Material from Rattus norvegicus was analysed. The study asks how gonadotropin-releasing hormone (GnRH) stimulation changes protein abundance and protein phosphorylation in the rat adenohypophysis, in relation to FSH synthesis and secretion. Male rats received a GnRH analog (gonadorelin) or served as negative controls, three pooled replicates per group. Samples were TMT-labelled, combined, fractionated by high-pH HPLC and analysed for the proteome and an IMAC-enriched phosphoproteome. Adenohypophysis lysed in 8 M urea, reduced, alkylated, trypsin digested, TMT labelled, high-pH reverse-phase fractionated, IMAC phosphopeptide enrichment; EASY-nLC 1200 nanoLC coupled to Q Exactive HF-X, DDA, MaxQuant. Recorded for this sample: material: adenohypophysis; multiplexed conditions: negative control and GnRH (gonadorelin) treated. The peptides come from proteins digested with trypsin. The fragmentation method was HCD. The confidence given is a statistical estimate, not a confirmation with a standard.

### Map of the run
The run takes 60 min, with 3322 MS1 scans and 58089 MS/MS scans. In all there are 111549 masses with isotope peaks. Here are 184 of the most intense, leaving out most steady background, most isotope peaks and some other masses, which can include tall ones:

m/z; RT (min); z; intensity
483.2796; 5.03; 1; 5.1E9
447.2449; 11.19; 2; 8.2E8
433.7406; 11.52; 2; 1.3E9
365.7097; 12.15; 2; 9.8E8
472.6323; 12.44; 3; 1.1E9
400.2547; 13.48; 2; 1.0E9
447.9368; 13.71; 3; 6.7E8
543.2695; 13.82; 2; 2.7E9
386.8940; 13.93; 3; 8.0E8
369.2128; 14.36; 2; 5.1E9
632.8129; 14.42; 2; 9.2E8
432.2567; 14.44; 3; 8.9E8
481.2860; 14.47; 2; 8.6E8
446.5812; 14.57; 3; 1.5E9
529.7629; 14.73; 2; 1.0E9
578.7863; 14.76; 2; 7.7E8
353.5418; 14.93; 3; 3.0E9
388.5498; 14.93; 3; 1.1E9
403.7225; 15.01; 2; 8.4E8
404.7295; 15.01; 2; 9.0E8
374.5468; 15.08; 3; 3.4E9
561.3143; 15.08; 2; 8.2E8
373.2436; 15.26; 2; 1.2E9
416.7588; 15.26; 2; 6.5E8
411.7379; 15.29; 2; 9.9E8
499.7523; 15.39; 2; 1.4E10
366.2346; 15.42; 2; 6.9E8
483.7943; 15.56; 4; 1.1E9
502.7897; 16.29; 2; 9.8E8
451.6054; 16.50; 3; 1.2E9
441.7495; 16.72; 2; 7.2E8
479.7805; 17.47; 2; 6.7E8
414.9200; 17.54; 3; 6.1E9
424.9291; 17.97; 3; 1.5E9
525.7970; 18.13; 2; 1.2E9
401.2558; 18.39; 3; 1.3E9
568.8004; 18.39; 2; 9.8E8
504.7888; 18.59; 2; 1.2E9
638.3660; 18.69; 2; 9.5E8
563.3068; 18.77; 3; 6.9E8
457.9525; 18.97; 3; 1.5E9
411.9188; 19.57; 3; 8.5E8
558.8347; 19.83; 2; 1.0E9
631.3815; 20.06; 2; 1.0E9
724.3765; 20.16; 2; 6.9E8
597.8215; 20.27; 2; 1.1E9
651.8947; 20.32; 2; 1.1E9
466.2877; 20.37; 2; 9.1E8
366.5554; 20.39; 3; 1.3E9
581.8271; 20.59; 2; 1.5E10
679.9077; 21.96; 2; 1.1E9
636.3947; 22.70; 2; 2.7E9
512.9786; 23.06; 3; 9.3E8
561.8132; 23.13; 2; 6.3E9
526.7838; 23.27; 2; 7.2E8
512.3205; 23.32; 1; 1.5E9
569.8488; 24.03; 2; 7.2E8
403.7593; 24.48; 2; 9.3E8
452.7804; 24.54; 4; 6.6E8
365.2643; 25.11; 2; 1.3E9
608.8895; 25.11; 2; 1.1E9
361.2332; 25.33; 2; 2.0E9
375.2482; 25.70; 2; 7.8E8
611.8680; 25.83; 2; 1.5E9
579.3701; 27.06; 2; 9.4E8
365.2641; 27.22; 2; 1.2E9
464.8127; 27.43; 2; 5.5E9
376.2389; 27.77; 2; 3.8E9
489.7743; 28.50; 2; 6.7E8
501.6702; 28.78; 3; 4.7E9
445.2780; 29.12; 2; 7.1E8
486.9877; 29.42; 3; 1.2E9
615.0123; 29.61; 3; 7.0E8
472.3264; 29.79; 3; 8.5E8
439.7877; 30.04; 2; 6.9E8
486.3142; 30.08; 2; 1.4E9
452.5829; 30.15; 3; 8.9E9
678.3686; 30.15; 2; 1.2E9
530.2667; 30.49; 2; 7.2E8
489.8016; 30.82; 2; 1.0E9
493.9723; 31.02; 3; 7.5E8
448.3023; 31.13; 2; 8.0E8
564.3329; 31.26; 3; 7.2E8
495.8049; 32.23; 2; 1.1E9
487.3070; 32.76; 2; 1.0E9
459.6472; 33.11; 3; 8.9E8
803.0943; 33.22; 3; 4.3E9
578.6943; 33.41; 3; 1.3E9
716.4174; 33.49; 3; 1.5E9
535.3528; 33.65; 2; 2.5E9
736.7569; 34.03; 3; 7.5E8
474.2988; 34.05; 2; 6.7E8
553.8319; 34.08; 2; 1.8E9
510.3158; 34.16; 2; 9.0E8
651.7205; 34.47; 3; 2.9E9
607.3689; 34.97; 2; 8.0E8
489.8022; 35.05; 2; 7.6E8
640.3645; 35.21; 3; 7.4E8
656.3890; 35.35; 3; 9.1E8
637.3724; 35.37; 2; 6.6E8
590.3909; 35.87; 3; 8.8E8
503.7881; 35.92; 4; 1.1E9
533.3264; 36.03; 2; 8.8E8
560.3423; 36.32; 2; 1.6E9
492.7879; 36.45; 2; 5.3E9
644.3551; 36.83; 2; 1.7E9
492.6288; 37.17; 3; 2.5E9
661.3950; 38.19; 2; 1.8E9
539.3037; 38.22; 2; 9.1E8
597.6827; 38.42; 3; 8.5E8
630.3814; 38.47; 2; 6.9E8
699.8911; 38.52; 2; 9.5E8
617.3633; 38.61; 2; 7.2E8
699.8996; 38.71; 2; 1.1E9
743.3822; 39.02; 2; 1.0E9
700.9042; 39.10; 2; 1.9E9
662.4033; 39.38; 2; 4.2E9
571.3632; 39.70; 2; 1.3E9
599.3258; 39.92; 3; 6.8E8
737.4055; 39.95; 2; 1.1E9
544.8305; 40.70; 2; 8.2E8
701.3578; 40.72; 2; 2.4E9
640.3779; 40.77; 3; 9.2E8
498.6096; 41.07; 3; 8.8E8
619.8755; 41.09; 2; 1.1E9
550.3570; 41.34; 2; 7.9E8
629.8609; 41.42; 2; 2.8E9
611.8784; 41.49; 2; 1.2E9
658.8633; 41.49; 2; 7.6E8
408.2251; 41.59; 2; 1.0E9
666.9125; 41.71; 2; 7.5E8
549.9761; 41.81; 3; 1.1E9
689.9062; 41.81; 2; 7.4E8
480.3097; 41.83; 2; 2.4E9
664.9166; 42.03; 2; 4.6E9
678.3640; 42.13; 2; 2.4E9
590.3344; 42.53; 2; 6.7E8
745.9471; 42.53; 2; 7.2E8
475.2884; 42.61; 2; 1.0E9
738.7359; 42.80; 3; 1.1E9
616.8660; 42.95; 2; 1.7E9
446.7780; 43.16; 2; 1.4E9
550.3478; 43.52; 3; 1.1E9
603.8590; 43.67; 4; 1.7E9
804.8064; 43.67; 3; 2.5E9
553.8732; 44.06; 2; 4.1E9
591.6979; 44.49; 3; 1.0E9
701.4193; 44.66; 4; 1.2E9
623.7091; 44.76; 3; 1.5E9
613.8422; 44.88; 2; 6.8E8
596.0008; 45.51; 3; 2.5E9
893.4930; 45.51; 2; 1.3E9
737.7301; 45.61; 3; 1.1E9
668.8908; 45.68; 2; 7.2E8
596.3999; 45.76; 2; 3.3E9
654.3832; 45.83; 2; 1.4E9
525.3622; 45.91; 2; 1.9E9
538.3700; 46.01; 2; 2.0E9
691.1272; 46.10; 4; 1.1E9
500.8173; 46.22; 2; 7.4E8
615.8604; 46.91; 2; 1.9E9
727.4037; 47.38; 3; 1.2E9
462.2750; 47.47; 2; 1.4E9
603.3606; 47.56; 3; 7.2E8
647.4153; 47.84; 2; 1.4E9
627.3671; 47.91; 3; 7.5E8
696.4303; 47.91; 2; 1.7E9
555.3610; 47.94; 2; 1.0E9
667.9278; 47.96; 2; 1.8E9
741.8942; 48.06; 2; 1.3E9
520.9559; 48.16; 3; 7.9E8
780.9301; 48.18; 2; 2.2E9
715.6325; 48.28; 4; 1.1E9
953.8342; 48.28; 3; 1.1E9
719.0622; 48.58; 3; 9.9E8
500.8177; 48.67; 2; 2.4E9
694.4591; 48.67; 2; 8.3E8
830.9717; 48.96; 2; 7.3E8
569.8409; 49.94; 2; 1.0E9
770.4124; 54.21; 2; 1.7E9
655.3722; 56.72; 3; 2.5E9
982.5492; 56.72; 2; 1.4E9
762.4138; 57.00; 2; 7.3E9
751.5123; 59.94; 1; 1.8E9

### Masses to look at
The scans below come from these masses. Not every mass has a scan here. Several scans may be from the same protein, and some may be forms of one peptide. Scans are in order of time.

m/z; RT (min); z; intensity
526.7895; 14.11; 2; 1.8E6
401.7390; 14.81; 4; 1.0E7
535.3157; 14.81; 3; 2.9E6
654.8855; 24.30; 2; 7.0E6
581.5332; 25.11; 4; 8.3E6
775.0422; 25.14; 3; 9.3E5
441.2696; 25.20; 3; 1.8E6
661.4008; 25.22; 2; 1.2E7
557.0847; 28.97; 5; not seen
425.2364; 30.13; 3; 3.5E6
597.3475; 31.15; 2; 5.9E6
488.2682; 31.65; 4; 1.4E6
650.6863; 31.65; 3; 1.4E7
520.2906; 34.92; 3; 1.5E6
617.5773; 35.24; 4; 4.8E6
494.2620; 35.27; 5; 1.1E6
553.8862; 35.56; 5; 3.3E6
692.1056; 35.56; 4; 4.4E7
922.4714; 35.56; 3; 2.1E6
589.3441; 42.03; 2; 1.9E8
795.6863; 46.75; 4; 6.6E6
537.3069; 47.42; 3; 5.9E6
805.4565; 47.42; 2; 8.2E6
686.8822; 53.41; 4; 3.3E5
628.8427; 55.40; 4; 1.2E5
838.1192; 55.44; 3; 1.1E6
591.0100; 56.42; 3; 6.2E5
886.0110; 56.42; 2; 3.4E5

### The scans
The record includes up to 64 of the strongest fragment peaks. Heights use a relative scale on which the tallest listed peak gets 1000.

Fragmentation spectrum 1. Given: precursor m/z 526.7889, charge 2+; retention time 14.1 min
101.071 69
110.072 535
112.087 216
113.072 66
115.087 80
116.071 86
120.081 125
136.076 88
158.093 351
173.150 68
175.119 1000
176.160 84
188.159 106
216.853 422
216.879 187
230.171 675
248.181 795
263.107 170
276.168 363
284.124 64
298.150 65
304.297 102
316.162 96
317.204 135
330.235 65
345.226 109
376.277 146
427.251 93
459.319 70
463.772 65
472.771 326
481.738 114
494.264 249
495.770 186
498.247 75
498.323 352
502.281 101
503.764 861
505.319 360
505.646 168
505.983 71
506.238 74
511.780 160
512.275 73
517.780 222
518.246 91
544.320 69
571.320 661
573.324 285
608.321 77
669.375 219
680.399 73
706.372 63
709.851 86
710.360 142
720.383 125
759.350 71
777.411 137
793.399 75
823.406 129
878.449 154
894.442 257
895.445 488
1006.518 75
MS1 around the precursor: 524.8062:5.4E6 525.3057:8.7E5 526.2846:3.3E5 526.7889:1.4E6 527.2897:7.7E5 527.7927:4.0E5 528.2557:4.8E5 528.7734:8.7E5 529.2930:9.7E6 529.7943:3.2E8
Sequences that fit: {"(tmt)-SQGAFGTR": "almost certain"}
Source protein: Conserved oligomeric Golgi complex subunit 5 (Cog5, A0A8I6G993)
Annotated peaks: y1 = 175.119 | intact tag = 230.171 | y2 = 276.168 | y1-17 = 158.093 | b4 = 573.324 | parent-18^2 = 517.780 | imm R-17 = 112.087 | b7 = 878.449 | b6 = 777.411 | b1 = 317.204 | b5 = 720.383 | imm F = 120.081 | b3 = 502.281 | y3-17 = 316.162 | b2-18 = 427.251 | y6 = 608.321 | imm Q = 101.071

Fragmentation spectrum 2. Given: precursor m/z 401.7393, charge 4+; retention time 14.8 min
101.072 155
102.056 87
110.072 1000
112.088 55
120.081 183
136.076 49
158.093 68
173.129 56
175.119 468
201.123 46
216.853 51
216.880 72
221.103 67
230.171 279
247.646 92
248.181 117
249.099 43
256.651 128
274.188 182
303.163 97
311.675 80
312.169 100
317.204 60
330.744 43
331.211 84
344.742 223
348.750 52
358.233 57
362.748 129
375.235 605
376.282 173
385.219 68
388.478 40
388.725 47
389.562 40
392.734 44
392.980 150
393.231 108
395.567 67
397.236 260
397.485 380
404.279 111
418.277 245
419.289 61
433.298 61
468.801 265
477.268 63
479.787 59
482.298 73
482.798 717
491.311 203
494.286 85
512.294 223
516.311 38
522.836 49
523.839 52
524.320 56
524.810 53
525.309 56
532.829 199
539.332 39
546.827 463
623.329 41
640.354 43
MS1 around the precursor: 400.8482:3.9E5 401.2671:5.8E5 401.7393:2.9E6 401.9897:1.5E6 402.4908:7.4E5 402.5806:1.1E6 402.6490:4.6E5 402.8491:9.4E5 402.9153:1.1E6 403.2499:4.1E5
Sequences that fit: {"(tmt)-TK(tmt)FEQHTVR": "almost certain"}
Source protein: Mitofusin-2 (Mfn2, Q8R500)
Annotated peaks: imm H = 110.072 | b4^2 = 482.798 | y3 = 375.235 | y1 = 175.119 | b5^2 = 546.827 | parent-17^4 = 397.485 | intact tag = 230.171 | parent-18^4 = 397.236 | b3^2 = 418.277 | b2^2 = 344.742 | y4 = 512.294 | imm F = 120.081 | y2 = 274.188 | imm Q = 101.072 | y4^2 = 256.651 | y5-17^2 = 312.169 | y4-18^2 = 247.646 | imm E = 102.056 | y4-18 = 494.286 | y5-18^2 = 311.675 | y1-17 = 158.093 | int TV-28 = 173.129 | imm R-17 = 112.088 | int TV = 201.123 | y5 = 640.354 | y5-17 = 623.329

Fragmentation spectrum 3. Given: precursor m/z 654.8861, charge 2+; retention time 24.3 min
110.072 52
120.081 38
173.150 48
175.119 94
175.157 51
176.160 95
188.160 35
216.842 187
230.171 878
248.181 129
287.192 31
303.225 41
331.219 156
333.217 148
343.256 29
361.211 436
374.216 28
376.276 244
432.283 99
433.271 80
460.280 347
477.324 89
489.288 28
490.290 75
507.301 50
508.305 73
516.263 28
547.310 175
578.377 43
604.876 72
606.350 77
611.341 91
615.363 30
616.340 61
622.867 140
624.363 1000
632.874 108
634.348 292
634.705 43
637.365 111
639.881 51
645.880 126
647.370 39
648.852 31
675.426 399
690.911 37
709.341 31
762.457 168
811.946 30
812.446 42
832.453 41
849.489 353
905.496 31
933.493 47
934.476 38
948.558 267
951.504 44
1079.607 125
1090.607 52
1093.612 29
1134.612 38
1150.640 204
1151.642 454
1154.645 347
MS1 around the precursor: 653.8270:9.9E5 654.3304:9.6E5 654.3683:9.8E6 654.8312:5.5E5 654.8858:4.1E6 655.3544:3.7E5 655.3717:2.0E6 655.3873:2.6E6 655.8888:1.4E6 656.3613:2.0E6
Sequences that fit: {"(tmt)-MVSSPTTK(tmt)": "almost certain"}
Source protein: G-rich sequence factor 1 (Grsf1, A0A8I6G4I5)
Annotated peaks: intact tag = 230.171 | b1 = 361.211 | y4 = 675.426 | y6 = 849.489 | b2 = 460.280 | b4 = 634.348 | y7 = 948.558 | y1 = 376.276 | b3 = 547.310 | y5 = 762.457 | a1 = 333.217 | parent-18^2 = 645.880 | a2 = 432.283 | y2 = 477.324 | a4 = 606.350 | b7 = 933.493 | y3 = 578.377 | b6 = 832.453 | a7 = 905.496

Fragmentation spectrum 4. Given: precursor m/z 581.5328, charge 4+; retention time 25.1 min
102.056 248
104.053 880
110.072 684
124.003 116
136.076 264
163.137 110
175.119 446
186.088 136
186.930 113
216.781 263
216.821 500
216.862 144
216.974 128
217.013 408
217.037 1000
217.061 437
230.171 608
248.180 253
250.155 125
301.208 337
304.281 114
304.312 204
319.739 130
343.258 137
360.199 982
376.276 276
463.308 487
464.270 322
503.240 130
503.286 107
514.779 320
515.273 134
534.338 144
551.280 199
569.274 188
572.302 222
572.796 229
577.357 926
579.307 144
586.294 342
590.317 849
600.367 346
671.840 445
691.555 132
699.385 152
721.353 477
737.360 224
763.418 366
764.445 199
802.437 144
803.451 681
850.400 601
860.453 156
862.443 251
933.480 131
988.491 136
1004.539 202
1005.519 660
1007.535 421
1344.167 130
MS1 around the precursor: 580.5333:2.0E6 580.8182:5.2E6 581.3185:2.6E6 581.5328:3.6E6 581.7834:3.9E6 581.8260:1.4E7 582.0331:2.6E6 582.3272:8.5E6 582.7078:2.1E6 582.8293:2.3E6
Sequences that fit: {"(tmt)-LC(cam)SMEMGQEHQYHSK(tmt)": "almost certain"}
Source protein: Calcium-dependent secretion activator 1 (Cadps, Q62717)
Annotated peaks: imm M = 104.053 | b3 = 590.317 | imm H = 110.072 | intact tag = 230.171 | b5 = 850.400 | y2 = 463.308 | b4 = 721.353 | y9^2 = 671.840 | y3 = 600.367 | y6^2 = 514.779 | y1 = 376.276 | imm Y = 136.076 | imm E = 102.056 | y10^2 = 737.360 | b3-18 = 572.302 | b1 = 343.258 | b2 = 503.286

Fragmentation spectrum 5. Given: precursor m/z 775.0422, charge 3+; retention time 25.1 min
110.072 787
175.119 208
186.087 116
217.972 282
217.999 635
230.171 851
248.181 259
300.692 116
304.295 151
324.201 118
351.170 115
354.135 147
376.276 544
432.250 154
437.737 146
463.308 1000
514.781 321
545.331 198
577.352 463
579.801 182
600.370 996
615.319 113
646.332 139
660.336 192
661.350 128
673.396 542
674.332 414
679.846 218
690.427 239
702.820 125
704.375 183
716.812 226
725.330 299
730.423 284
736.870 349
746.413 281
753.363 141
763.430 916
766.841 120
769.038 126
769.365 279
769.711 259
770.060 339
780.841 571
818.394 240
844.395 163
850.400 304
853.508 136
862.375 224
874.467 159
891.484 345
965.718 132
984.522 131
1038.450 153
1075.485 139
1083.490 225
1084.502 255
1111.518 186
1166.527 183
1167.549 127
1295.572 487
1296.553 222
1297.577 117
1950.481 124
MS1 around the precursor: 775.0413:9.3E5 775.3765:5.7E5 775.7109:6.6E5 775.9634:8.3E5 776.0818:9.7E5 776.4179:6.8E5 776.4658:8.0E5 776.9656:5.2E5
Same neutral mass as scan 4, in a different charge state and at about the same time. Shared peaks include scan 4's b5, y1, y2, y3 and y6^2.
Sequences that fit: {"(tmt)-LC(cam)SMEMGQEHQYHSK(tmt)": "almost certain"}
Source protein: Calcium-dependent secretion activator 1 (Cadps, Q62717)
Annotated peaks: y2 = 463.308 | y3 = 600.370 | y4 = 763.430 | intact tag = 230.171 | imm H = 110.072 | b11^2 = 780.841 | y1 = 376.276 | b9 = 1295.572 | y5 = 891.484 | y6^2 = 514.781 | b5 = 850.400 | y4-17 = 746.413 | parent-17^3 = 769.365 | b10^2 = 716.812 | b12^2 = 862.375 | b8 = 1166.527 | y5-17 = 874.467 | b7 = 1038.450 | y5-17^2 = 437.737 | parent-18^3 = 769.038 | int GQ = 186.087 | y3^2 = 300.692

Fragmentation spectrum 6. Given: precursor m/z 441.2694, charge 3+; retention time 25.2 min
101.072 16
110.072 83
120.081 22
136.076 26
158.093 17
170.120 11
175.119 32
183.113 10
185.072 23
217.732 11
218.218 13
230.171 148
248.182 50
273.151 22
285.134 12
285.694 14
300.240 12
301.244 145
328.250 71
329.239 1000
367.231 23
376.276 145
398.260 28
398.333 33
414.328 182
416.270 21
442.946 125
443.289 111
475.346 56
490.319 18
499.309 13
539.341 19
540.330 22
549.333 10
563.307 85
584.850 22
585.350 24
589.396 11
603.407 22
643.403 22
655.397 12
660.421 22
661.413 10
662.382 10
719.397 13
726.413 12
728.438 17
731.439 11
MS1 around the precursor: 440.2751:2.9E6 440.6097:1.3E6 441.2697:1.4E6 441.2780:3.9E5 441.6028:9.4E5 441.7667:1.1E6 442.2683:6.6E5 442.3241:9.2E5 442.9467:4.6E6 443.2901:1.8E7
Sequences that fit: {"(tmt)-VSM(ox)VGQVK(tmt)": "almost certain"}
Source protein: Protein phosphatase methylesterase 1 (Ppme1, Q4FZT2)
Annotated peaks: b1 = 329.239 | intact tag = 230.171 | a1 = 301.244 | y1 = 376.276 | b3 = 563.307 | y2 = 475.346 | b2-18 = 398.260 | y4 = 660.421 | y3 = 603.407 | y4-17 = 643.403 | b2 = 416.270 | imm Q = 101.072 | b5 = 719.397 | b3-64 = 499.309 | b5-64 = 655.397 | b4 = 662.382

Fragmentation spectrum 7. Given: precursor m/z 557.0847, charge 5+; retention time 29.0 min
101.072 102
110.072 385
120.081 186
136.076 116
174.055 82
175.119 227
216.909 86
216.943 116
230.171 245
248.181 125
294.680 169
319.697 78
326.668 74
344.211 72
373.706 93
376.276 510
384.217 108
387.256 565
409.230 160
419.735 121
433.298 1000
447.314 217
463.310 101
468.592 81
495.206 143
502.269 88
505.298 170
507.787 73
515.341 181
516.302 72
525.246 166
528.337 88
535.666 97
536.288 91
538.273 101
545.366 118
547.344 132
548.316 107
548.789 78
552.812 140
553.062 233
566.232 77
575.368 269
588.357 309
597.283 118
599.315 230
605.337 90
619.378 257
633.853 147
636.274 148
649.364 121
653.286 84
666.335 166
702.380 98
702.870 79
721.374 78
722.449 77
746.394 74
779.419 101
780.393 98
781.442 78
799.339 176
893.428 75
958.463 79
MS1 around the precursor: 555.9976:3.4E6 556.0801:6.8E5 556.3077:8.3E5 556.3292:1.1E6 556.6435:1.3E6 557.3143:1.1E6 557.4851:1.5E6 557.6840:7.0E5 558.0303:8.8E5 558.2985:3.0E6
Sequences that fit: {"(tmt)-FQM(ox)QVLPQC(cam)GHAVHEDAPDK(tmt)": "highly likely"}
Source protein: Protein phosphatase methylesterase 1 (Ppme1, Q4FZT2)
Annotated peaks: y1 = 376.276 | imm H = 110.072 | y3 = 588.357 | intact tag = 230.171 | imm F = 120.081 | b2 = 505.298 | y3^2 = 294.680 | y14^3 = 597.283 | imm Q = 101.072 | b4 = 780.393

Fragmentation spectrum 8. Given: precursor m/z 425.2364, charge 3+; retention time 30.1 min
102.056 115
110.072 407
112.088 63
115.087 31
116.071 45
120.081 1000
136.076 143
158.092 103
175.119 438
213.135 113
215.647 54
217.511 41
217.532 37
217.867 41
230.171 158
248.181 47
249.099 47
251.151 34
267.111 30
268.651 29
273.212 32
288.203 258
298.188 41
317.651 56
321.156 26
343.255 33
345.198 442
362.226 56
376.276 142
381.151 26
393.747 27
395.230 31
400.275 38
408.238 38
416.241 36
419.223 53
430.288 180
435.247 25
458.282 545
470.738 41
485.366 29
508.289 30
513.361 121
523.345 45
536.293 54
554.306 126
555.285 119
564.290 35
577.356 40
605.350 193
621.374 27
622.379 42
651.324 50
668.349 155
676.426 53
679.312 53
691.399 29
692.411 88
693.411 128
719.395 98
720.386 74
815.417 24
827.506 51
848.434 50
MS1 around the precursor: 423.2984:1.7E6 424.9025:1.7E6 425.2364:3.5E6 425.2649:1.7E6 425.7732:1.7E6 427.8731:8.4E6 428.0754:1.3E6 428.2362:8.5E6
Sequences that fit: {"(tmt)-DIFNEHLR at M+1": "almost certain"}
Source protein: Histone-lysine N-methyltransferase 2D (Kmt2d, A0A0G2JVD6)
Annotated peaks: imm F = 120.081 | b2 = 458.282 | b1 = 345.198 | y1 = 175.119 | imm H = 110.072 | y2 = 288.203 | b3 = 605.350 | a2 = 430.288 | intact tag = 230.171 | y5 = 668.349 | y4 = 554.306 | imm E = 102.056 | y3^2 = 213.135 | y1-17 = 158.092 | b4 = 719.395 | imm R-17 = 112.088 | y4-18 = 536.293 | parent-17^3 = 419.223 | y5-17 = 651.324 | b5 = 848.434 | int EH-18 = 249.099 | a3 = 577.356 | y3-17 = 408.238 | int HL = 251.151 | int EH = 267.111 | y4-18^2 = 268.651 | a4 = 691.399 | int NEH = 381.151 | y6 = 815.417

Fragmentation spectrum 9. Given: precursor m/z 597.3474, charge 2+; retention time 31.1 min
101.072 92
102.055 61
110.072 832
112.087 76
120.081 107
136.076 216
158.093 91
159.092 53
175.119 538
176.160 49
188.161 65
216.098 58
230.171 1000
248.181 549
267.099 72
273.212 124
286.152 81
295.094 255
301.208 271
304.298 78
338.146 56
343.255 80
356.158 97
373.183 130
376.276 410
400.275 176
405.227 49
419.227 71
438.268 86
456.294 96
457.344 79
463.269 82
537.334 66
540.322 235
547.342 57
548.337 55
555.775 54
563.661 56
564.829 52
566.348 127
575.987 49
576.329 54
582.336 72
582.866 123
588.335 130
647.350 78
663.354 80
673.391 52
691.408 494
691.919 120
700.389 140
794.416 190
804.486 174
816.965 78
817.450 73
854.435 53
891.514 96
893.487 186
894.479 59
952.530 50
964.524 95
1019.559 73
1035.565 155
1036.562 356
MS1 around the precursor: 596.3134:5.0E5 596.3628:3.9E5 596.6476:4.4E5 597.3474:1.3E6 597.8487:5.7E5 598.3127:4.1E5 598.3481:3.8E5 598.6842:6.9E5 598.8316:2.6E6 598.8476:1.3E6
Sequences that fit: {"(tmt)-AVFSGISQR": "almost certain"}
Source protein: Histone-lysine N-methyltransferase 2D (Kmt2d, A0A0G2JVD6)
Annotated peaks: intact tag = 230.171 | y1 = 175.119 | b5 = 691.408 | b1 = 301.208 | y7 = 794.416 | y8 = 893.487 | b2 = 400.275 | b6 = 804.486 | y3-17 = 373.183 | parent-18^2 = 588.335 | a1 = 273.212 | imm F = 120.081 | b7 = 891.514 | imm Q = 101.072 | y1-17 = 158.093 | y2-17 = 286.152 | y6 = 647.350 | imm R-17 = 112.087 | b3 = 547.342 | b5-18 = 673.391

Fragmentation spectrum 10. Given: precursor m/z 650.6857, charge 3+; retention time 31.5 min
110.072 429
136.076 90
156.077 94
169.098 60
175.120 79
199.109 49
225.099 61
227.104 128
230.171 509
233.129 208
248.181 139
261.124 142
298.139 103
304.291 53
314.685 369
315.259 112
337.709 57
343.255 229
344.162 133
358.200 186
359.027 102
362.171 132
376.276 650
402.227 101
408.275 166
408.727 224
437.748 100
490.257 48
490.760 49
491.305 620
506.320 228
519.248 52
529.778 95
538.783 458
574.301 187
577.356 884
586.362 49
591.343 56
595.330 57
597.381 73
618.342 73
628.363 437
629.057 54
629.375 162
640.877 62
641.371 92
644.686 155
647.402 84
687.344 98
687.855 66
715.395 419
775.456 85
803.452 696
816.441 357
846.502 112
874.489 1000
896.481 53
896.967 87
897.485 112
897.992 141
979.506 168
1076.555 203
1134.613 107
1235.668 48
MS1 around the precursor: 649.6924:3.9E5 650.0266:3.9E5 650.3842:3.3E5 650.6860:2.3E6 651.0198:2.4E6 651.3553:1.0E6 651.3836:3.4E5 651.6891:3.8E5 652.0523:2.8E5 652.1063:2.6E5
Sequences that fit: {"(tmt)-IYAPEAPYTSHDK(tmt)": "almost certain"}
Source protein: Sister chromatid cohesion protein PDS5 homolog A (Pds5a, A4L9P7)
Annotated peaks: b6 = 874.489 | b3 = 577.356 | b5 = 803.452 | y1 = 376.276 | y2 = 491.305 | intact tag = 230.171 | y7^2 = 538.783 | y3 = 628.363 | imm H = 110.072 | y4 = 715.395 | y3^2 = 314.685 | y5 = 816.441 | b1 = 343.255 | b2 = 506.320 | y5^2 = 408.727 | int PY-28 = 233.129 | y7 = 1076.555 | y8^2 = 574.301 | y4^2 = 358.200 | y6 = 979.506 | parent-18^3 = 644.686 | int PY = 261.124 | int PYT-18 = 344.162 | int PYT = 362.171 | int PE = 227.104 | a1 = 315.259 | b8 = 1134.613 | int APE = 298.139 | y10^2 = 687.344 | y7-18^2 = 529.778 | imm Y = 136.076 | a5 = 775.456 | int SH = 225.099 | int AP = 169.098 | y6^2 13C = 490.760 | int PE-28 = 199.109 | y6^2 = 490.257

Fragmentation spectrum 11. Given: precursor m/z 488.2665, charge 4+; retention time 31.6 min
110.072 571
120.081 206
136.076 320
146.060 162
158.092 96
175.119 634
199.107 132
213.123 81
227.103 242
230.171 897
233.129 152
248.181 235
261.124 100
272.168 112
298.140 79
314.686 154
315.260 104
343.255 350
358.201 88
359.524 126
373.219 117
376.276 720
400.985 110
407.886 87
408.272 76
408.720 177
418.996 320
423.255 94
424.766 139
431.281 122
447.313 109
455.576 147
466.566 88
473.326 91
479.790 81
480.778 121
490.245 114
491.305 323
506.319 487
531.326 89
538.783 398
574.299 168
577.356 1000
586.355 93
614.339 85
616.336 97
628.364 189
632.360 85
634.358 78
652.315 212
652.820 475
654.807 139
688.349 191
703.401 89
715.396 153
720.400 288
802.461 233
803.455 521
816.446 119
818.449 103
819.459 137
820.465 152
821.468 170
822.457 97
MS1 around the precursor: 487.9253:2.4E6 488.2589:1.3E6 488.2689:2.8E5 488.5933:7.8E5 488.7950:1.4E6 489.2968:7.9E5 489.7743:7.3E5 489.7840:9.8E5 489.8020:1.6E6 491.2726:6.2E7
The same neutral mass as scan 10, at another charge and at about the same time. The peaks in common include that scan's y2, y3, y3^2, y4, y4^2, y5, y7^2 and y8^2.
Sequences that fit: {"(tmt)-IYAPEAPYTSHDK(tmt)": "almost certain"}
Source protein: Sister chromatid cohesion protein PDS5 homolog A (Pds5a, A4L9P7)
Annotated peaks: b3 = 577.356 | intact tag = 230.171 | y1 = 376.276 | imm H = 110.072 | b5 = 803.455 | b2 = 506.319 | y7^2 = 538.783 | b1 = 343.255 | y2 = 491.305 | imm Y = 136.076 | int PE = 227.103 | y3 = 628.364 | y8^2 = 574.299 | y3^2 = 314.686 | y4 = 715.396 | int PY-28 = 233.129 | int PE-28 = 199.107 | y7^3 = 359.524 | y5 = 816.446 | a1 = 315.260 | int PY = 261.124 | y4^2 = 358.201 | int APE = 298.140

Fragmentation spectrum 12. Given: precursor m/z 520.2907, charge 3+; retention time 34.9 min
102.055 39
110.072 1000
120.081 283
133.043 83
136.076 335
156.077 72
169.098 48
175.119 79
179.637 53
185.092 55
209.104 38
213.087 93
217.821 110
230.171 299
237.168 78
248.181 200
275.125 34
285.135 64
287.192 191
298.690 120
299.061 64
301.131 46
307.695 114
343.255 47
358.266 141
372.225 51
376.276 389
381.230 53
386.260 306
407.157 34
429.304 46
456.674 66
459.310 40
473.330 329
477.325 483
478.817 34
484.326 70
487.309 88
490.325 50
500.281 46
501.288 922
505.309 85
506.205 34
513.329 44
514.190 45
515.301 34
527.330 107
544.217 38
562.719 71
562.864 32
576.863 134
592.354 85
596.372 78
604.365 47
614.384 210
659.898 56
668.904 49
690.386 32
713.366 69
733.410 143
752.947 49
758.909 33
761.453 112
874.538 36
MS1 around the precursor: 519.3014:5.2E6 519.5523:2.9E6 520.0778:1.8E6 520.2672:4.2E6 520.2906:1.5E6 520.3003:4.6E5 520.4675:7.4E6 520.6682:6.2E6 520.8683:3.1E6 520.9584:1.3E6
Sequences that fit: {"(tmt)-QFVEYASEK(tmt)": "highly likely"}
Source protein: Mitofusin-2 (Mfn2, Q8R500)
Annotated peaks: y1 = 376.276 | imm Y = 136.076 | intact tag = 230.171 | imm F = 120.081 | b4 = 733.410 | y1-18 = 358.266 | y2-18 = 487.309 | y3 = 592.354 | y2 = 505.309 | b3 = 604.365 | imm E = 102.055
Another precursor seems to contribute: (tmt)-GVDPDC(cam)AHHYQDVLFHTK(tmt)/5 at m/z 520.27, with b2 = 386.260 | y2 = 477.325 | b3 = 501.288 | y3 = 614.384 | b5 = 713.366 | y4 = 761.453 | y5 = 874.538

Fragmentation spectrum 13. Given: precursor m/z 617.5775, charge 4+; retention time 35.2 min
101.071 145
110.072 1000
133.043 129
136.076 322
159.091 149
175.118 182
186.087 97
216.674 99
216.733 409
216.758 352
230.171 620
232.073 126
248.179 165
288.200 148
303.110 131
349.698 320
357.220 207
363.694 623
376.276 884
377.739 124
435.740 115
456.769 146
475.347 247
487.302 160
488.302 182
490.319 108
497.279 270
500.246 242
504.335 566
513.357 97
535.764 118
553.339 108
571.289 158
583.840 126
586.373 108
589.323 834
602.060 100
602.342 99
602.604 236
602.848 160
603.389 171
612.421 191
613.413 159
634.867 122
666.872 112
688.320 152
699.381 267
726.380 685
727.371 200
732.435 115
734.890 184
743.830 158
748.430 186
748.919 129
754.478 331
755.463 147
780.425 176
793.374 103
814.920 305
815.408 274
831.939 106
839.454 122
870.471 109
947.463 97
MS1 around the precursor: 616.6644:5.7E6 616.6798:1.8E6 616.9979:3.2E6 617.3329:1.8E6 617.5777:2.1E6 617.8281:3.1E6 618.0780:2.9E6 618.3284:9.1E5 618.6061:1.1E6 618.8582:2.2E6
Sequences that fit: {"(tmt)-LMDHIC(cam)AAC(cam)GQVQHLQK(tmt)": "almost certain"}
Source protein: Conserved oligomeric Golgi complex subunit 5 (Cog5, A0A8I6G993)
Annotated peaks: imm H = 110.072 | y1 = 376.276 | b3 = 589.323 | b4 = 726.380 | b4^2 = 363.694 | intact tag = 230.171 | y2 = 504.335 | y4 = 754.478 | y12^2 = 814.920 | y10^2 = 699.381 | b6^2 = 500.246 | y11^2 = 734.890 | y2-17 = 487.302 | b11^2 = 743.830 | b8^2 = 571.289 | imm Q = 101.071 | int C(cam)AA = 303.110 | imm C(cam) = 133.043 | int C(cam)A = 232.073 | y8^2 = 583.840 | y4^2 = 377.739 | b5 = 839.454 | b7^2 = 535.764 | b12^2 = 793.374 | int GQ = 186.087

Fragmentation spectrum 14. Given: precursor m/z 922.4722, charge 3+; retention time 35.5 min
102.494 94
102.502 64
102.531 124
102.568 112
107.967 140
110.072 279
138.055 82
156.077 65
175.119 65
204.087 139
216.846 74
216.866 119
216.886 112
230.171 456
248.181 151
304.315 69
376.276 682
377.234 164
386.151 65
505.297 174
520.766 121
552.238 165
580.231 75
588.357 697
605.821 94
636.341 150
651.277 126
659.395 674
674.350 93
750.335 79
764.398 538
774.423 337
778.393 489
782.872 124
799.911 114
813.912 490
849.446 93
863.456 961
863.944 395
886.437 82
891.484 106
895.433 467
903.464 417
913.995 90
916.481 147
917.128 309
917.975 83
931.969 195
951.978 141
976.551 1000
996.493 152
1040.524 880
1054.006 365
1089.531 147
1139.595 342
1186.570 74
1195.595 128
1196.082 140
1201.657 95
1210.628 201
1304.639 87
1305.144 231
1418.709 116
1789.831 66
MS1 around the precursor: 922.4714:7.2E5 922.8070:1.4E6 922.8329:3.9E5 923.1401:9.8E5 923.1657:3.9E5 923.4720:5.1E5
Against scan 7, the neutral mass is about 15.99 Da lighter. Shared peaks include scan 7's b2, y1 and y3. Shifted by that mass: that scan's b4 to 764.398.
Sequences that fit: {"(tmt)-FQMQVLPQC(cam)GHAVHEDAPDK(tmt)": "almost certain"}
Source protein: Protein phosphatase methylesterase 1 (Ppme1, Q4FZT2)
Annotated peaks: b6 = 976.551 | b5 = 863.456 | y7 = 1040.524 | y3 = 588.357 | y1 = 376.276 | y4 = 659.395 | b4 = 764.398 | b12^2 = 813.912 | b11^2 = 778.393 | y14^2 = 895.433 | intact tag = 230.171 | y6 = 903.464 | b16^2 = 1054.006 | y8 = 1139.595 | y5 = 774.423 | imm H = 110.072 | y9 = 1210.628 | b14^2 = 931.969 | b2 = 505.297 | b1 = 377.234 | b15^2 = 996.493 | b3 = 636.341 | b17^2 = 1089.531 | parent-18^3 = 916.481 | y15^2 = 951.978 | y12^2 = 782.872 | y7^2 = 520.766 | b10 = 1418.709 | b8 = 1201.657 | y9^2 = 605.821 | y10^2 = 674.350 | y6-17 = 886.437 | int PQC(cam)GH = 580.231 | b19-18^2 = 1186.570 | y14 = 1789.831 | int PQC(cam) = 386.151

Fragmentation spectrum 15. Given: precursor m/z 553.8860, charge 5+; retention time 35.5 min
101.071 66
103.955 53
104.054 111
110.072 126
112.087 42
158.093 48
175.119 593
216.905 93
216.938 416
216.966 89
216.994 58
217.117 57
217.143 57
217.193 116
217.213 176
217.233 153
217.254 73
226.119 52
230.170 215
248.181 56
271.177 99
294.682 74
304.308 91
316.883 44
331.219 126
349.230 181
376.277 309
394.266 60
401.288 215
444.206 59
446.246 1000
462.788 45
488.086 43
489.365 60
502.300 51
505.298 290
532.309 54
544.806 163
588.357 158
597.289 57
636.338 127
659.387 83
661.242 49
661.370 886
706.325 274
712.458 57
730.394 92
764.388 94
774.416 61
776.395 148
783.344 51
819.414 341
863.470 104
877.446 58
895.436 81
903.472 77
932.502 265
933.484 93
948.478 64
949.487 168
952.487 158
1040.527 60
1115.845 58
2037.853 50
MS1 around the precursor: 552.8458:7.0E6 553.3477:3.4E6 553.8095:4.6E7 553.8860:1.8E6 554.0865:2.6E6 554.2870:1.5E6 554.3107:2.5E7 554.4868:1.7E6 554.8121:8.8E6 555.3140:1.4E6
Same neutral mass as scan 14, in a different charge state and at about the same time. Shared peaks include scan 14's b5, y1, y3, y4, y5, y6, y7 and y14^2.
Sequences that fit: {"(tmt)-FQMQVLPQC(cam)GHAVHEDAPDK(tmt)": "almost certain"}
Source protein: Protein phosphatase methylesterase 1 (Ppme1, Q4FZT2)
Annotated peaks: y1 = 376.277 | b2 = 505.298 | intact tag = 230.170 | y3 = 588.357 | b3 = 636.338 | imm H = 110.072 | imm M = 104.054 | b5 = 863.470 | b4 = 764.388 | y4 = 659.387 | y14^2 = 895.436 | y6 = 903.472 | y3^2 = 294.682 | imm Q = 101.071 | y5 = 774.416 | y7 = 1040.527 | y14^3 = 597.289
Another precursor seems to contribute: (tmt)-TDMELLR/2 at m/z 553.81, with y1 = 175.119 | y3 = 401.288 | b2 = 446.246 | y5 = 661.370 | b4 = 706.325 | y6 = 776.395 | b5 = 819.414 | b6 = 932.502

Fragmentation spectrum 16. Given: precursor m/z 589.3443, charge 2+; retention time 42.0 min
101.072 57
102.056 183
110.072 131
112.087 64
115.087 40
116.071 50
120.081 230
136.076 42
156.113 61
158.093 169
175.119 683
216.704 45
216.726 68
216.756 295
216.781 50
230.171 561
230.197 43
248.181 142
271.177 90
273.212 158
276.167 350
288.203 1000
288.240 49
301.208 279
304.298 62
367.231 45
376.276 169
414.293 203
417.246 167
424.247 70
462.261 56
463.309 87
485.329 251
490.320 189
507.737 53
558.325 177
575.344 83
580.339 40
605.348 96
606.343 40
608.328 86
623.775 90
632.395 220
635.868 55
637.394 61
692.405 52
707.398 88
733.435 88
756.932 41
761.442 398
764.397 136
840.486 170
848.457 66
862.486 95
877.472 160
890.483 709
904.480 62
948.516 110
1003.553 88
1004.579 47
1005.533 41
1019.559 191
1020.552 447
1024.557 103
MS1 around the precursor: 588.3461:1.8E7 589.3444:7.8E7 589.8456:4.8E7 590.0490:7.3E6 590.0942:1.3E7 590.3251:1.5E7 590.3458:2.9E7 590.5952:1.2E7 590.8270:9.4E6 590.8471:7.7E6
Sequences that fit: {"(tmt)-ALAFEELR": "almost certain"}
Source protein: Eukaryotic translation initiation factor 4 gamma 1 (Eif4g1, D3ZU13)
Annotated peaks: y2 = 288.203 | b6 = 890.483 | y1 = 175.119 | intact tag = 230.171 | b5 = 761.442 | b1 = 301.208 | b3 = 485.329 | imm F = 120.081 | b4 = 632.395 | b2 = 414.293 | imm E = 102.056 | y1-17 = 158.093 | y3 = 417.246 | y7 = 877.472 | a1 = 273.212 | y6 = 764.397 | a6 = 862.486 | y2-17 = 271.177 | imm R-17 = 112.087 | parent-18^2 = 580.339

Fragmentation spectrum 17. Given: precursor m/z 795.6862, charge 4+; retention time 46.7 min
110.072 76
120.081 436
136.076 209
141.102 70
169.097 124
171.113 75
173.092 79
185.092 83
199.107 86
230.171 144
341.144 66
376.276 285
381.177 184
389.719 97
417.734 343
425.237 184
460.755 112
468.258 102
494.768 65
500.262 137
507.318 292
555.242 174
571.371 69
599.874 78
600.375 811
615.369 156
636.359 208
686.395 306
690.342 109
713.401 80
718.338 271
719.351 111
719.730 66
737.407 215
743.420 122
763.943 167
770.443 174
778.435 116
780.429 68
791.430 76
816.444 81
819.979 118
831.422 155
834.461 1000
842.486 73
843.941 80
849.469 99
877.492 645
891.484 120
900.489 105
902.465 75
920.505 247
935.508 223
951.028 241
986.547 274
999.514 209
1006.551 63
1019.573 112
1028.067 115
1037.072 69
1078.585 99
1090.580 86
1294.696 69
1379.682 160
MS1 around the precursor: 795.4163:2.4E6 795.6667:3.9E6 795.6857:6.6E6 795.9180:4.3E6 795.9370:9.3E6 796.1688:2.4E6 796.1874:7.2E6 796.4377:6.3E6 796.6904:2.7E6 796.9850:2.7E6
Sequences that fit: {"(tmt)-DLLN(deam)GVK(tmt)PQDVDFATTATPTEMK(tmt)": "almost certain"}
Source protein: CCA tRNA nucleotidyltransferase 1, mitochondrial (Trnt1, Q4VBH2)
Annotated peaks: y5 = 834.461 | b7^2 = 600.375 | b12^2 = 877.492 | imm F = 120.081 | y5^2 = 417.734 | b4 = 686.395 | y2 = 507.318 | y1 = 376.276 | b14^2 = 986.547 | b13^2 = 951.028 | y6 = 935.508 | y4 = 737.407 | y3 = 636.359 | b10^2 = 770.443 | int PQDVD = 555.242 | intact tag = 230.171 | b5 = 743.420 | b11^2 = 819.979 | b15-18^2 = 1028.067 | y6^2 = 468.258 | b16-18^2 = 1078.585 | int TP = 199.107 | y5-18 = 816.444 | int AT = 173.092 | parent-17^4 = 791.430 | int TP-28 = 171.113 | b6 = 842.486 | b3 = 571.371 | b15^2 = 1037.072 | int PQD = 341.144 | y7-18^2 = 494.768 | y7 = 1006.551

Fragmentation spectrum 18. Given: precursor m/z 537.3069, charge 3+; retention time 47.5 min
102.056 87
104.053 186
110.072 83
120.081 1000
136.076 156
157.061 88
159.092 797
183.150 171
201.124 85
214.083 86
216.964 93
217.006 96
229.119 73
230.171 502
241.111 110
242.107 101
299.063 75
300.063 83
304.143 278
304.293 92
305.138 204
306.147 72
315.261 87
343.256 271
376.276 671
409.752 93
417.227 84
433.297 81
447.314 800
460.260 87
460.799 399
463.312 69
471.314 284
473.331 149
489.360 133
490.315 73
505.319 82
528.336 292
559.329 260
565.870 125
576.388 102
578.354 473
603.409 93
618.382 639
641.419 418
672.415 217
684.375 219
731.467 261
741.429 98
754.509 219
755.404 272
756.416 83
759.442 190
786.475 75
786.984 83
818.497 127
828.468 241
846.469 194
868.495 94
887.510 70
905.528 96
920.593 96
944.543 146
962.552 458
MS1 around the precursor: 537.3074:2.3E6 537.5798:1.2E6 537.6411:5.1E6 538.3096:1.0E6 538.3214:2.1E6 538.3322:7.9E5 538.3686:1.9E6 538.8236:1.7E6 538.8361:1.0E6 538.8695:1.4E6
Sequences that fit: {"(tmt)-ETVLSSWMAK(tmt)": "almost certain"}
Source protein: Calcium-dependent secretion activator 1 (Cadps, Q62717)
Annotated peaks: y2 = 447.314 | imm W = 159.092 | y1 = 376.276 | intact tag = 230.171 | y3 = 578.354 | b3 = 559.329 | b6-18 = 828.468 | b4 = 672.415 | b5 = 759.442 | imm M = 104.053 | b5-18 = 741.429 | b2 = 460.260 | imm E = 102.056 | y5-18^2 = 417.227

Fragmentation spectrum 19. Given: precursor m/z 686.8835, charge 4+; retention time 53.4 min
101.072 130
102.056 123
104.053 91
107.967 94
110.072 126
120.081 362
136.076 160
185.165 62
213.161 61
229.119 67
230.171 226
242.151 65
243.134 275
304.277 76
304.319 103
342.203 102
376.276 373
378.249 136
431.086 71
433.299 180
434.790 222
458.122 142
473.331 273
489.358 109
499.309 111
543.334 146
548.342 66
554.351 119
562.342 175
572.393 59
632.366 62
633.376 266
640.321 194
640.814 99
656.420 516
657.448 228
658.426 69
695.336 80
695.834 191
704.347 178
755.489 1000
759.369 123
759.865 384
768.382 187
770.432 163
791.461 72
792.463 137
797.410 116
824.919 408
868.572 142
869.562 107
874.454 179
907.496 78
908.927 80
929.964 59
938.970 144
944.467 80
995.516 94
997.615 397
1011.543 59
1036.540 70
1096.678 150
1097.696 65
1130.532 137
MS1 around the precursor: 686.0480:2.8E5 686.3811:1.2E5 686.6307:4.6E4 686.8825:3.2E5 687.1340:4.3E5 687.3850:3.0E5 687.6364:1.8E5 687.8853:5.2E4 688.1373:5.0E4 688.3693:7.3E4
Sequences that fit: {"(tmt)-LAELVIEVLQQNEEHHAEGK(tmt)": "almost certain"}
Source protein: a variant or close relative of Calcium-dependent secretion activator 1 (Cadps, Q62717)
Annotated peaks: b5 = 755.489 | b4 = 656.420 | y12^2 = 824.919 | b7 = 997.615 | y11-17^2 = 759.865 | y1 = 376.276 | int EL = 243.134 | y4 = 633.376 | intact tag = 230.171 | y9^2 = 640.321 | y10-17^2 = 695.834 | y11^2 = 768.382 | y2 = 433.299 | y13^2 = 874.454 | y10^2 = 704.347 | y3 = 562.342 | y5 = 770.432 | b8 = 1096.678 | b3 = 543.334 | y14^2 = 938.970 | b6 = 868.572 | imm Q = 101.072 | imm H = 110.072 | imm E = 102.056 | y11-18^2 = 759.369 | int ELV = 342.203 | y15^2 = 995.516 | y10-18^2 = 695.336 | y6 = 907.496 | y7 = 1036.540 | int EV = 229.119 | int LQ = 242.151 | int LV-28 = 185.165 | int LV = 213.161 | y14-18^2 = 929.964

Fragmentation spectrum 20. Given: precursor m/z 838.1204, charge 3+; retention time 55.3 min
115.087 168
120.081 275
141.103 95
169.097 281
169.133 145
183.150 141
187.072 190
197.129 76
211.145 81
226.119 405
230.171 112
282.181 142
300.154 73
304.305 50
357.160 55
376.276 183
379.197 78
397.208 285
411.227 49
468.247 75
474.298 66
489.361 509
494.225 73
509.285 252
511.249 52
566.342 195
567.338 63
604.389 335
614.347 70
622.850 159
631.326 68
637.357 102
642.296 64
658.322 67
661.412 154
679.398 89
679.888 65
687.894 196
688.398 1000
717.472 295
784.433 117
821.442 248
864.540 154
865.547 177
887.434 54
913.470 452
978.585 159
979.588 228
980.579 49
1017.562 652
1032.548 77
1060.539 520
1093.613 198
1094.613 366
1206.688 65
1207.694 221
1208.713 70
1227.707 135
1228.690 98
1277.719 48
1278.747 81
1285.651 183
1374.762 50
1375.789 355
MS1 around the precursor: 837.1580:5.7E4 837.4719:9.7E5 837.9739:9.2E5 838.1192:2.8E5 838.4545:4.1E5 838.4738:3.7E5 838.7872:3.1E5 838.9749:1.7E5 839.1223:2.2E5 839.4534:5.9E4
Sequences that fit: {"(tmt)-LMYFEFPQPLPVC(cam)GDIK(tmt)": "almost certain"}
Source protein: Phosphatidylinositol 3,4,5-trisphosphate 3-phosphatase and dual-specificity protein phosphatase PTEN (Pten, O54857)
Annotated peaks: y7 = 1017.562 | b6 = 1060.539 | y2 = 489.361 | b5 = 913.470 | y3 = 604.389 | imm F = 120.081 | y7^2 = 509.285 | y5 = 821.442 | y1 = 376.276 | b8 = 1285.651 | y4 = 661.412 | y9 = 1227.707 | b4 = 784.433 | intact tag = 230.171 | b3 = 637.357 | a6 = 1032.548 | y9^2 = 614.347 | b2 = 474.298 | int PVC(cam)GDI = 642.296 | int PVC(cam) = 357.160 | y5^2 = 411.227

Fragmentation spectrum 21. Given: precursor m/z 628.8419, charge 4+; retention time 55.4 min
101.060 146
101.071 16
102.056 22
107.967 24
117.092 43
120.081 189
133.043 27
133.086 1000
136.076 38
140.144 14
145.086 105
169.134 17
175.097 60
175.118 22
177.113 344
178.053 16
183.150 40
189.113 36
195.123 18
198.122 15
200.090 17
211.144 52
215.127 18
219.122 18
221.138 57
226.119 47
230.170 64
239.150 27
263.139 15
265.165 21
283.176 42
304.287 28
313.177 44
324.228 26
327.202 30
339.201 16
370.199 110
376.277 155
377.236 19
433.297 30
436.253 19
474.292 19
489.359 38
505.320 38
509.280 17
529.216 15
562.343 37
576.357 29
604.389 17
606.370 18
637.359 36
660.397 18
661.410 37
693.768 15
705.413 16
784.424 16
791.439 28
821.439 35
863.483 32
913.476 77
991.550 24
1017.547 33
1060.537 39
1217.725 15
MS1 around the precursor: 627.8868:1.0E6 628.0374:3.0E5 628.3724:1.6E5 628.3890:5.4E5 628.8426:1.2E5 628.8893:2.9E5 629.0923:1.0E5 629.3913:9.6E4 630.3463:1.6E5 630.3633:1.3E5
Same neutral mass as scan 20, at another charge and at about the same time. Recurring here: that scan's b6, y1, y2, y3, y4, y5, y7 and y7^2.
Sequences that fit: {"(tmt)-LMYFEFPQPLPVC(cam)GDIK(tmt)": "almost certain"}
Source protein: Phosphatidylinositol 3,4,5-trisphosphate 3-phosphatase and dual-specificity protein phosphatase PTEN (Pten, O54857)
Annotated peaks: imm F = 120.081 | y1 = 376.277 | b5 = 913.476 | intact tag = 230.170 | b6 = 1060.537 | y2 = 489.359 | imm Y = 136.076 | y4 = 661.410 | b3 = 637.359 | y5 = 821.439 | y7 = 1017.547 | y12-18^2 = 791.439 | imm C(cam) = 133.043 | imm E = 102.056 | int PQPL = 436.253 | b2 = 474.292 | y7^2 = 509.280 | y3 = 604.389 | imm Q = 101.071 | int QPL = 339.201 | b4 = 784.424

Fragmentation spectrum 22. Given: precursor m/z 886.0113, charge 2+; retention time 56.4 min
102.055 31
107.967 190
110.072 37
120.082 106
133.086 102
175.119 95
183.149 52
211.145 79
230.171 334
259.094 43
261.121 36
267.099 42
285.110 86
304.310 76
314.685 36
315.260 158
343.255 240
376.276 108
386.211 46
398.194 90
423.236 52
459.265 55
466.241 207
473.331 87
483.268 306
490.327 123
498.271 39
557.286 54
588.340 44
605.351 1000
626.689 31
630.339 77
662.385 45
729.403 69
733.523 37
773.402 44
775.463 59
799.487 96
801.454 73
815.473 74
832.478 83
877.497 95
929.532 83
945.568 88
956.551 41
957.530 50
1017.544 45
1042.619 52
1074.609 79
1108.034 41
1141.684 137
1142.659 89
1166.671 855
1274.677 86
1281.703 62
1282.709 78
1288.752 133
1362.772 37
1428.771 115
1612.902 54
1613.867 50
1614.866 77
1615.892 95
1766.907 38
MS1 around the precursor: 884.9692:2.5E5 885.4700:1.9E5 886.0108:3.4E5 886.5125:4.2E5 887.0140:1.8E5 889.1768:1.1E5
Sequences that fit: {"(tmt)-LFDPINLVFPPGGR": "almost certain"}
Source protein: Conserved oligomeric Golgi complex subunit 5 (Cog5, A0A8I6G993)
Annotated peaks: b3 = 605.351 | y11 = 1166.671 | intact tag = 230.171 | y5 = 483.268 | b1 = 343.255 | y5-17 = 466.241 | a1 = 315.260 | b8 = 1141.684 | b9 = 1288.752 | b2 = 490.327 | y13 = 1428.771 | imm F = 120.082 | parent-17^2 = 877.497 | y1 = 175.119 | b6 = 929.532 | int PI = 211.145 | y12 13C = 1282.709 | y6 = 630.339 | y7 = 729.403 | y12 = 1281.703 | b7 = 1042.619 | int PI-28 = 183.149 | y4 = 386.211

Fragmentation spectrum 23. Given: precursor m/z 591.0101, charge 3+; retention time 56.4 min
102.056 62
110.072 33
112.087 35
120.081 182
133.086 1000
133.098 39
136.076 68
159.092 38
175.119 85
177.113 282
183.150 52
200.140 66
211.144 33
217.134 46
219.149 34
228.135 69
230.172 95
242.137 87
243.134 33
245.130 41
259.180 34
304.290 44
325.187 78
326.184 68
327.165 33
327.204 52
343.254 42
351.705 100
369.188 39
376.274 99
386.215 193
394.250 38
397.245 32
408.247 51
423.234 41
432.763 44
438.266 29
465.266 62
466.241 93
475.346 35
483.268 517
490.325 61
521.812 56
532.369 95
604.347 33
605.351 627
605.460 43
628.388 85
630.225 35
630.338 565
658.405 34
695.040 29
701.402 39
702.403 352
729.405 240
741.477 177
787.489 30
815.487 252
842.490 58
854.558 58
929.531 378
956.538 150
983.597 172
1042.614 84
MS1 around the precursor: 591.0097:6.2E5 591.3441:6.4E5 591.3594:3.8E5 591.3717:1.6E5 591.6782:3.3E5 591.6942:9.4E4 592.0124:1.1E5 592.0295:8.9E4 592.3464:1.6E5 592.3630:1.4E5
The same neutral mass as scan 22, in a different charge state and at about the same time. The peaks in common include that scan's b3, b6, b7, y1, y4, y5, y6 and y7.
Sequences that fit: {"(tmt)-LFDPINLVFPPGGR": "almost certain"}
Source protein: Conserved oligomeric Golgi complex subunit 5 (Cog5, A0A8I6G993)
Annotated peaks: b3 = 605.351 | y6 = 630.338 | y5 = 483.268 | b6 = 929.531 | b4 = 702.403 | b5 = 815.487 | y7 = 729.405 | y4 = 386.215 | imm F = 120.081 | y9 = 956.538 | intact tag = 230.172 | y5-17 = 466.241 | y5^2 = 242.137 | y1 = 175.119 | b7 = 1042.614 | int PIN = 325.187 | int IN = 228.135 | int IN-28 = 200.140 | b2 = 490.325 | y8 = 842.490 | int PI-28 = 183.150 | int NLV = 327.204 | int FP-28 = 217.134 | b1 = 343.254 | int FP = 245.130 | y4-17 = 369.188 | imm R-17 = 112.087 | int PI = 211.144 | a5 = 787.489

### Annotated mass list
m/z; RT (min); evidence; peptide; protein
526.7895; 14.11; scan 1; (tmt)-SQGAFGTR; Cog5
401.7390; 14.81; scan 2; (tmt)-TK(tmt)FEQHTVR; Mfn2
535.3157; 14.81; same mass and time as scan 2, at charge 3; (tmt)-TK(tmt)FEQHTVR; Mfn2
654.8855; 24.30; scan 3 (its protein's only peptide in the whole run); (tmt)-MVSSPTTK(tmt); Grsf1 (rests on one peptide)
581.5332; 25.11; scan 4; (tmt)-LC(cam)SMEMGQEHQYHSK(tmt); Cadps
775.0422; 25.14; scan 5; (tmt)-LC(cam)SMEMGQEHQYHSK(tmt); Cadps
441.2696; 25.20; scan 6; (tmt)-VSM(ox)VGQVK(tmt); Ppme1
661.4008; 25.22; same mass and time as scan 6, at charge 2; (tmt)-VSM(ox)VGQVK(tmt); Ppme1
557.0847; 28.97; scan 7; (tmt)-FQM(ox)QVLPQC(cam)GHAVHEDAPDK(tmt); Ppme1
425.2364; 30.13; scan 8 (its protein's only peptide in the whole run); (tmt)-DIFNEHLR at M+1; Kmt2d (rests on one peptide)
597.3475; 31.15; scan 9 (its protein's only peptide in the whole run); (tmt)-AVFSGISQR; Kmt2d (rests on one peptide)
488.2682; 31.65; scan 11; (tmt)-IYAPEAPYTSHDK(tmt); Pds5a
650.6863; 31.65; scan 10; (tmt)-IYAPEAPYTSHDK(tmt); Pds5a
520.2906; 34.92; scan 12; (tmt)-QFVEYASEK(tmt); Mfn2
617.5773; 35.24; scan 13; (tmt)-LMDHIC(cam)AAC(cam)GQVQHLQK(tmt); Cog5
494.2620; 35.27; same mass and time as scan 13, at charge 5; (tmt)-LMDHIC(cam)AAC(cam)GQVQHLQK(tmt); Cog5
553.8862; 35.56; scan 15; (tmt)-FQMQVLPQC(cam)GHAVHEDAPDK(tmt); Ppme1
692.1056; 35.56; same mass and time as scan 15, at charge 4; (tmt)-FQMQVLPQC(cam)GHAVHEDAPDK(tmt); Ppme1
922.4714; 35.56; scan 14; (tmt)-FQMQVLPQC(cam)GHAVHEDAPDK(tmt); Ppme1
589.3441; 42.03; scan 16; (tmt)-ALAFEELR; Eif4g1
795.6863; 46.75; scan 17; (tmt)-DLLN(deam)GVK(tmt)PQDVDFATTATPTEMK(tmt); Trnt1
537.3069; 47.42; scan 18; (tmt)-ETVLSSWMAK(tmt); Cadps
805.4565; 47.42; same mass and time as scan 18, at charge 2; (tmt)-ETVLSSWMAK(tmt); Cadps
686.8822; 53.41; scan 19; (tmt)-LAELVIEVLQQNEEHHAEGK(tmt); a variant or close relative of Cadps
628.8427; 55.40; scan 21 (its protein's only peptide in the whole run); (tmt)-LMYFEFPQPLPVC(cam)GDIK(tmt); Pten (rests on one peptide)
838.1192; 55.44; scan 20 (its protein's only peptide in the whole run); (tmt)-LMYFEFPQPLPVC(cam)GDIK(tmt); Pten (rests on one peptide)
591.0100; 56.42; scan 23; (tmt)-LFDPINLVFPPGGR; Cog5
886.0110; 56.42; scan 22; (tmt)-LFDPINLVFPPGGR; Cog5

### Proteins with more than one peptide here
- Scans 1, 13, 22 and 23: 3 peptides of Conserved oligomeric Golgi complex subunit 5 (Cog5, A0A8I6G993). These scans cover residues 306-322, 403-410 and 462-475 of its 856 residues.
- Scans 2 and 12: 2 peptides of Mitofusin-2 (Mfn2, Q8R500). These scans cover residues 356-364 and 664-672 of its 757 residues.
- Scans 4, 5, 18 and 19: 3 peptides of Calcium-dependent secretion activator 1 (Cadps, Q62717) or of its close relatives.
- Scans 6, 7, 14 and 15: 2 peptides of Protein phosphatase methylesterase 1 (Ppme1, Q4FZT2). These scans cover residues 229-236 and 339-358 of its 386 residues.
- Scans 8 and 9: 2 peptides of Histone-lysine N-methyltransferase 2D (Kmt2d, A0A0G2JVD6). These scans cover residues 163-171 and 3040-3047 of its 5544 residues.